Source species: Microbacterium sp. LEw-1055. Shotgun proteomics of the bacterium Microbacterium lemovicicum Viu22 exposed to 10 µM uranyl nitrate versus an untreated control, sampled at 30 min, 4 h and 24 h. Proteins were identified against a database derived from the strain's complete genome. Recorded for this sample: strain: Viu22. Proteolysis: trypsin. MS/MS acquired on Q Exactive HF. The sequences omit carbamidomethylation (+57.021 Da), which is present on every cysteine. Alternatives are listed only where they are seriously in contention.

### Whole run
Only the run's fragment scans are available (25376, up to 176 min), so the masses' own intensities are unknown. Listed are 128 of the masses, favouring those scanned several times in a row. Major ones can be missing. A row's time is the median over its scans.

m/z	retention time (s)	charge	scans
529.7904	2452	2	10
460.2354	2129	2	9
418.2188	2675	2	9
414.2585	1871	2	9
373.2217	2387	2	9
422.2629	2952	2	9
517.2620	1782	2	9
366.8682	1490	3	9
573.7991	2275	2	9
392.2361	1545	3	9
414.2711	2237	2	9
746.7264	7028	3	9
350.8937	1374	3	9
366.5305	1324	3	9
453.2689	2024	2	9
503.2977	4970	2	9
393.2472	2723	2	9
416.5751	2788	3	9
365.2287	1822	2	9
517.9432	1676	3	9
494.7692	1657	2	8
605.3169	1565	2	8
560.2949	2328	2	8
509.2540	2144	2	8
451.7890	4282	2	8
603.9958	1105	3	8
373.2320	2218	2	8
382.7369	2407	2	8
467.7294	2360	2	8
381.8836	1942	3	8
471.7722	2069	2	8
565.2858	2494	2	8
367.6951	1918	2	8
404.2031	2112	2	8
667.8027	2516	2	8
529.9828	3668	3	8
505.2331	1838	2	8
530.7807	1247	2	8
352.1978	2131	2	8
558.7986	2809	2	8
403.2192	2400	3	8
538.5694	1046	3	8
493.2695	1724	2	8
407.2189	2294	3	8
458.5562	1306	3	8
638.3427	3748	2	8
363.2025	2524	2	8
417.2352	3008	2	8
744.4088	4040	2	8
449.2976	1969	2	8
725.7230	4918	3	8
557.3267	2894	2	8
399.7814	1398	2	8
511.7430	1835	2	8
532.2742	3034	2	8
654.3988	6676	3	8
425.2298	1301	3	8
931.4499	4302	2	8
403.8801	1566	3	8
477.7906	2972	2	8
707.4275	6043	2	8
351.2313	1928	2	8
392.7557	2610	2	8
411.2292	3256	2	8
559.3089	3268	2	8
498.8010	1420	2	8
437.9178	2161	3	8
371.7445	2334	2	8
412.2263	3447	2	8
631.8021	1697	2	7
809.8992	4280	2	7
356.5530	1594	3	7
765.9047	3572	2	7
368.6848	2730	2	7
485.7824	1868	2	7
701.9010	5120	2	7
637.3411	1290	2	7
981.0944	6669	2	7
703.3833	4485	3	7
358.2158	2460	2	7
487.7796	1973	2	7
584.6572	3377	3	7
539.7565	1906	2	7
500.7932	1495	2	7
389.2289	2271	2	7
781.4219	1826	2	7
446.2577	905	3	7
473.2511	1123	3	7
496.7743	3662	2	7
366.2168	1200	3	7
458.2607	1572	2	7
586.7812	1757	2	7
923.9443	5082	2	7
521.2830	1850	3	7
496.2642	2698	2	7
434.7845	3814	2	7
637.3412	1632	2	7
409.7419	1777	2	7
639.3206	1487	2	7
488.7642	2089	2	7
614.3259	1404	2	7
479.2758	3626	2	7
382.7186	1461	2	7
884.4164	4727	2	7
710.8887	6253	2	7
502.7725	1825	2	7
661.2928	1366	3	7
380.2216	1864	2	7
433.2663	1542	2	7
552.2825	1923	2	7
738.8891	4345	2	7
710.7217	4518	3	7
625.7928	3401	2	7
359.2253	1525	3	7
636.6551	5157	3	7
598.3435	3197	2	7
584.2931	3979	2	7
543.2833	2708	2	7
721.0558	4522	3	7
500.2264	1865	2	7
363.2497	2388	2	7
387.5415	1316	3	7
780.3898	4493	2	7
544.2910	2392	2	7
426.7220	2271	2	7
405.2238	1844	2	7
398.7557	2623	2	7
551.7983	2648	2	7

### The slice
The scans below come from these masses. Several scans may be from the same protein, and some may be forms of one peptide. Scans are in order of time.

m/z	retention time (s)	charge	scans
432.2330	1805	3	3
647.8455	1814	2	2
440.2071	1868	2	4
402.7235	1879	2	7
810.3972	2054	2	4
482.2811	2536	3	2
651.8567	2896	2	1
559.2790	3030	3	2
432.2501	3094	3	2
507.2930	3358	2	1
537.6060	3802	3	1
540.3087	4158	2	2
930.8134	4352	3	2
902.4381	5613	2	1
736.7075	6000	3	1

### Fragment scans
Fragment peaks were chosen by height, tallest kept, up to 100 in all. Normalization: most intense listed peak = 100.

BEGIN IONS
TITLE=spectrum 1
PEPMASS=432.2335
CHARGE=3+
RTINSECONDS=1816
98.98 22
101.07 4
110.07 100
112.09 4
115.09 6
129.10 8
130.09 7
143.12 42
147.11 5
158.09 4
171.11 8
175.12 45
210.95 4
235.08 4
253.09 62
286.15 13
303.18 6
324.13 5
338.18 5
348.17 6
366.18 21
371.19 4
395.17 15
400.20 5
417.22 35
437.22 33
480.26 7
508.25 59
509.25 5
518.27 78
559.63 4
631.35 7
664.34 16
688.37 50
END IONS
Top candidate: HDIAAVGITNQR
Confidence: secure, 99%
What each peak is: immonium Q = 101.07, immonium H = 110.07, immonium R-NH3 = 112.09, int(AV-CO) = 143.12, y1-NH3 = 158.09, int(AV) = 171.11, y1 = 175.12, b2-H2O = 235.08, b2 = 253.09, y2-NH3 = 286.15, y2 = 303.18, a3 = 338.18, b3-H2O = 348.17, b3 = 366.18, int(DIAA) = 371.19, y3-NH3 = 400.20, y3 = 417.22, b4 = 437.22, b5 = 508.25, y4 = 518.27, y5 = 631.35, b7 = 664.34, y6 = 688.37

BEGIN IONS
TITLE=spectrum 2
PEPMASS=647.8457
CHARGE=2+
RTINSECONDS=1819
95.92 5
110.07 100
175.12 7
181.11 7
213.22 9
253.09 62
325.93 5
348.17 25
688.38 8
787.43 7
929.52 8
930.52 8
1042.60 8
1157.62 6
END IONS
Same neutral mass as scan 1, at another charge and at about the same time. The peaks in common include scan 1's b2, y1 and y6.
Top candidate: HDIAAVGITNQR
Confidence: secure, 99%
What each peak is: immonium H = 110.07, y1 = 175.12, b2 = 253.09, b3-H2O = 348.17, y6 = 688.38, y7 = 787.43, y9 = 929.52, y10 = 1042.60, y11 = 1157.62

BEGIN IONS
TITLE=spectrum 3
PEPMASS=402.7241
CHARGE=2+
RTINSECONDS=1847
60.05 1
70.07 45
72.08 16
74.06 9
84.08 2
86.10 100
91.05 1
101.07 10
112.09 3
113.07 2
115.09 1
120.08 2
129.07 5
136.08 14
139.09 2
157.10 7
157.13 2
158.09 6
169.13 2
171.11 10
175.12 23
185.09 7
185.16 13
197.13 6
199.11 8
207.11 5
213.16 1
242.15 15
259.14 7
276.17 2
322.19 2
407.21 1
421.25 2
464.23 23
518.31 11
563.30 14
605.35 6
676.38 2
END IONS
Top candidate: GAIVGMTR
Confidence: uncertain, 50%
Runners-up: GALVGMTR - uncertain, 50%
I/L variants: identical fragment masses.
What each peak is under the best match: immonium V = 72.08, immonium T = 74.06, immonium L/I = 86.10, a2 = 101.07, immonium R-NH3 = 112.09, b2 = 129.07, int(VG) = 157.10, y1-NH3 = 158.09, y1 = 175.12, int(IV-CO) = 185.16, int(IV) = 213.16, b3 = 242.15, y2-NH3 = 259.14, y2 = 276.17, y3 = 407.21, y4 = 464.23, y5 = 563.30, y6 = 676.38

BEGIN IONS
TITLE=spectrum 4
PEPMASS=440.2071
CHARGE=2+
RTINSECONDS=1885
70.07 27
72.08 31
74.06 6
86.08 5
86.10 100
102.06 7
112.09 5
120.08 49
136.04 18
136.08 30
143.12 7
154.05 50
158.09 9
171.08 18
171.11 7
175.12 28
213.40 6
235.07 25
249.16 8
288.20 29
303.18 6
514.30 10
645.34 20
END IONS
Top candidate: SM(ox)MPEIR
Confidence: secure, 99%
What each peak is: immonium P = 70.07, immonium L/I = 86.10, immonium E = 102.06, immonium R-NH3 = 112.09, y1-NH3 = 158.09, b2-CH4SO = 171.08, y1 = 175.12, b2 = 235.07, y2 = 288.20, y4 = 514.30, y5 = 645.34

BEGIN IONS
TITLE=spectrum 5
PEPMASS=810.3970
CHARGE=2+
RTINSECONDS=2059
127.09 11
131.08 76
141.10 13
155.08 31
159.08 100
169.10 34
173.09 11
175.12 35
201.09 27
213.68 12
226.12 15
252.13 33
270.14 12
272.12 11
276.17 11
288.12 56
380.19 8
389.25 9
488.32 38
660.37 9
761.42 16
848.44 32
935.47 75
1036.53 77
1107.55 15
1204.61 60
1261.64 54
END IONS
Top candidate: SAEAGPATSSTGDVITR
Confidence: secure, 99%
What each peak is: int(GP-CO) = 127.09, a2 = 131.08, int(PA-CO) = 141.10, int(GP) = 155.08, b2 = 159.08, int(PA) = 169.10, int(AT) = 173.09, y1 = 175.12, int(AE) = 201.09, int(AGP) = 226.12, int(PAT-H2O) = 252.13, int(PAT) = 270.14, int(AEA) = 272.12, y2 = 276.17, b3 = 288.12, y3 = 389.25, y4 = 488.32, y6 = 660.37, y7 = 761.42, y8 = 848.44, y9 = 935.47, y10 = 1036.53, y11 = 1107.55, y12 = 1204.61, y13 = 1261.64

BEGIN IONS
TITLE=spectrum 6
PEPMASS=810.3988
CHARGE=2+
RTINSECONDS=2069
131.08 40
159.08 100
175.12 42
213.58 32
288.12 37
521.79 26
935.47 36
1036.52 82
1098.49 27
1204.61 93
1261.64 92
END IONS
The same precursor as scan 5 and at about the same time. The peaks in common include that scan's b2, b3, y1, y9, y10, y12 and y13.
Top candidate: SAEAGPATSSTGDVITR
Confidence: probable, 90%
What each peak is: a2 = 131.08, b2 = 159.08, y1 = 175.12, b3 = 288.12, y9 = 935.47, y10 = 1036.52, y12 = 1204.61, y13 = 1261.64

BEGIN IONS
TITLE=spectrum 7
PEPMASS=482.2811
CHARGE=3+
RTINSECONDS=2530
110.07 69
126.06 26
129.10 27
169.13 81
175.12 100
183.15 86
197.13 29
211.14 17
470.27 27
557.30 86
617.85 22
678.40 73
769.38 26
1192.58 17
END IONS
Top candidate: LPPVLRPDSPPTR
Confidence: probable, 90%
What each peak is: int(PV-CO) = 169.13, y1 = 175.12, a2 = 183.15, int(PV) = 197.13, b2 = 211.14, y4 = 470.27, y5 = 557.30, y11(2+) = 617.85, int(PVLRPD) = 678.40, y7 = 769.38

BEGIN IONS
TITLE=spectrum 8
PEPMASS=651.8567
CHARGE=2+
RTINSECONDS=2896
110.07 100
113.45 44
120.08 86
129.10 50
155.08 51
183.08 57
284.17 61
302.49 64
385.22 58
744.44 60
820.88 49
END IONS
Top candidate: EAGTSIVFITHK
Confidence: probable, 90%
What each peak is: immonium H = 110.07, immonium F = 120.08, y1-H2O = 129.10, b2-H2O = 183.08, y2 = 284.17, y3 = 385.22, y6 = 744.44

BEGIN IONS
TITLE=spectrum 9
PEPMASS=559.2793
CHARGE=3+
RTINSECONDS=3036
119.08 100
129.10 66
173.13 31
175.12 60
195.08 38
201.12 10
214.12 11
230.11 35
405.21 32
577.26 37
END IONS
Top candidate: TQSIVDRLADGDTER
Confidence: probable, 90%
What each peak is: y1 = 175.12, b2 = 230.11, y3 = 405.21, y5 = 577.26

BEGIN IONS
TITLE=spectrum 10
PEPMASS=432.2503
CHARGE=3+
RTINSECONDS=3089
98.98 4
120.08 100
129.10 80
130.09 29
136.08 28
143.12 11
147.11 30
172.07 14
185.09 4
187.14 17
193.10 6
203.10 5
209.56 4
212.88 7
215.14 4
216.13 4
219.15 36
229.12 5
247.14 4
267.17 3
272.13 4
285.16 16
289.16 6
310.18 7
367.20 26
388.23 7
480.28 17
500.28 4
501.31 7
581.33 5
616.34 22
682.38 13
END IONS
Top candidate: SKNGLLTTLGYK
Confidence: secure, 99%
What each peak is: y1-H2O = 129.10, y1-NH3 = 130.09, immonium Y = 136.08, y1 = 147.11, b2 = 216.13, int(NGL) = 285.16, y2 = 310.18, y3 = 367.20, y4 = 480.28, b5 = 500.28, y5 = 581.33, y6 = 682.38
Probable second peptide in the scan: FVDLVGGR/2 at m/z 431.74, with b2 = 247.14, y3 = 289.16, y4 = 388.23, y5 = 501.31, y6 = 616.34

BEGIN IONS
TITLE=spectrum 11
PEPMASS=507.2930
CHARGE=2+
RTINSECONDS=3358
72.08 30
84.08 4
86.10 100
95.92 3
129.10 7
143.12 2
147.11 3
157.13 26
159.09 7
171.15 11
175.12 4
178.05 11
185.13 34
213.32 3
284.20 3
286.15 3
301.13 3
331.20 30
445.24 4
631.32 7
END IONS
Top candidate: IAVVWNPSK
Confidence: secure, 99%
What each peak is: immonium V = 72.08, immonium K-NH3 = 84.08, immonium L/I = 86.10, y1-H2O = 129.10, y1 = 147.11, a2 = 157.13, immonium W = 159.09, b2 = 185.13, b3 = 284.20, int(VW) = 286.15, int(WN) = 301.13, y3 = 331.20, y4 = 445.24, y5 = 631.32

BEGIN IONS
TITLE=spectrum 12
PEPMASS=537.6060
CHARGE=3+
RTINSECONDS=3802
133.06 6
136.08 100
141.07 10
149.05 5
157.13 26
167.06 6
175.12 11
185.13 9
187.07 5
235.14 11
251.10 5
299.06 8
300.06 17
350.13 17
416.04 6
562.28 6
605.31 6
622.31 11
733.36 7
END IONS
Top candidate: ADYVLAIDQGTTSTR
Confidence: probable, 90%
What each peak is: immonium Y = 136.08, int(LA-CO) = 157.13, y1 = 175.12, int(LA) = 185.13, b2 = 187.07, b3 = 350.13, b5 = 562.28, y6 = 622.31

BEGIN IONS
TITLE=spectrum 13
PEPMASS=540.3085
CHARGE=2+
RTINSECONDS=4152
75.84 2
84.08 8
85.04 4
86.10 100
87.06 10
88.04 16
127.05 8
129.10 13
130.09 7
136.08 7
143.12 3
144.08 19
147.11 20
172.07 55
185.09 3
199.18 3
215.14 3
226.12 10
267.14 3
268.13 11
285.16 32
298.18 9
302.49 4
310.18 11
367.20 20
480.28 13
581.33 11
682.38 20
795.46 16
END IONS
Against scan 10, the neutral mass is about 215.13 Da lighter. Shared peaks include that scan's y1, y2, y3, y4, y5 and y6. Shifted by that mass: that scan's b5 to 285.16 (b3 here).
Top candidate: NGLLTTLGYK
Confidence: secure, 99%
What each peak is: immonium K-NH3 = 84.08, immonium L/I = 86.10, a1 = 87.06, y1-H2O = 129.10, y1-NH3 = 130.09, immonium Y = 136.08, a2 = 144.08, y1 = 147.11, b2 = 172.07, int(LT) = 215.14, b3-H2O = 267.14, b3-NH3 = 268.13, b3 = 285.16, y2 = 310.18, y3 = 367.20, y4 = 480.28, y5 = 581.33, y6 = 682.38, y7 = 795.46

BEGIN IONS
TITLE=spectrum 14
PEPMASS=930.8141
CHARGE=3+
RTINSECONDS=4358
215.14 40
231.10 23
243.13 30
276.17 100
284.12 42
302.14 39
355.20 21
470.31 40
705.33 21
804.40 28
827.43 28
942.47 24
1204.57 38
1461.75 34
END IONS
Top candidate: ETAVVWDKNTGKPVYNAIVWQDTR
Confidence: probable, 90%
What each peak is: b2 = 231.10, y2 = 276.17, b3-H2O = 284.12, b3 = 302.14, y5 = 705.33, y6 = 804.40, y12 = 1461.75

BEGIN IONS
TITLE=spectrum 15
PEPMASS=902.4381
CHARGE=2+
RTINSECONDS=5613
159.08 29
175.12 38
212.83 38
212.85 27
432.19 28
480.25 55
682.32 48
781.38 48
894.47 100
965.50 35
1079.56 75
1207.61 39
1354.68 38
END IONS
Top candidate: SAGSFFQNAIVSDSFAR
Confidence: secure, 99%
What each peak is: b2 = 159.08, y1 = 175.12, b5-H2O = 432.19, y4 = 480.25, y6 = 682.32, y7 = 781.38, y8 = 894.47, y9 = 965.50, y10 = 1079.56, y11 = 1207.61, y12 = 1354.68

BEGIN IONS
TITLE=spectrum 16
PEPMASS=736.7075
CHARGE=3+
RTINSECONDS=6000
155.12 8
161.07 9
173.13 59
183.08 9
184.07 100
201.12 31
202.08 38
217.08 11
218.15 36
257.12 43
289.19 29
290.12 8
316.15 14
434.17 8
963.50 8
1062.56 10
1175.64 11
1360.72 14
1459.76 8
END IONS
Top candidate: GSGMTVTDVNALVNRFEQAAK
Confidence: probable, 90%
What each peak is: b3-H2O = 184.07, y2-NH3 = 201.12, b3 = 202.08, int(TD) = 217.08, y2 = 218.15, y3 = 289.19, int(GMT) = 290.12, int(VTD) = 316.15, b5 = 434.17, y8 = 963.50, y9 = 1062.56, y10 = 1175.64, y12 = 1360.72

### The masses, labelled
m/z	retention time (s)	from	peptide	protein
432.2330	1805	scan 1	HDIAAVGITNQR	glpK
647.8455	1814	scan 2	HDIAAVGITNQR	glpK
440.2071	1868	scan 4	SM(ox)MPEIR	glpK
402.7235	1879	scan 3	GAIVGMTR (I or L uncertain)	glpK
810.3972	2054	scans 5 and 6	SAEAGPATSSTGDVITR	-
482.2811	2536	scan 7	LPPVLRPDSPPTR	-
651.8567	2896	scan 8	EAGTSIVFITHK	-
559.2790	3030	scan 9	TQSIVDRLADGDTER	glpK
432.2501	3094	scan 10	SKNGLLTTLGYK	glpK
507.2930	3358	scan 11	IAVVWNPSK	-
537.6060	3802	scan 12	ADYVLAIDQGTTSTR	glpK
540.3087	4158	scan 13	NGLLTTLGYK	glpK
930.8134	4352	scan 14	ETAVVWDKNTGKPVYNAIVWQDTR	glpK
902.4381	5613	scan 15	SAGSFFQNAIVSDSFAR	-
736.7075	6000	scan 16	GSGMTVTDVNALVNRFEQAAK	-

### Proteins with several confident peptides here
- Scans 1, 2, 3, 4, 9, 10, 12, 13 and 14: 8 peptides of Glycerol kinase (glpK, A0A147EXN0, Microbacterium testaceum). These scans cover residues 2-16, 71-121, 213-219, 282-293 and 363-370 of its 503 residues.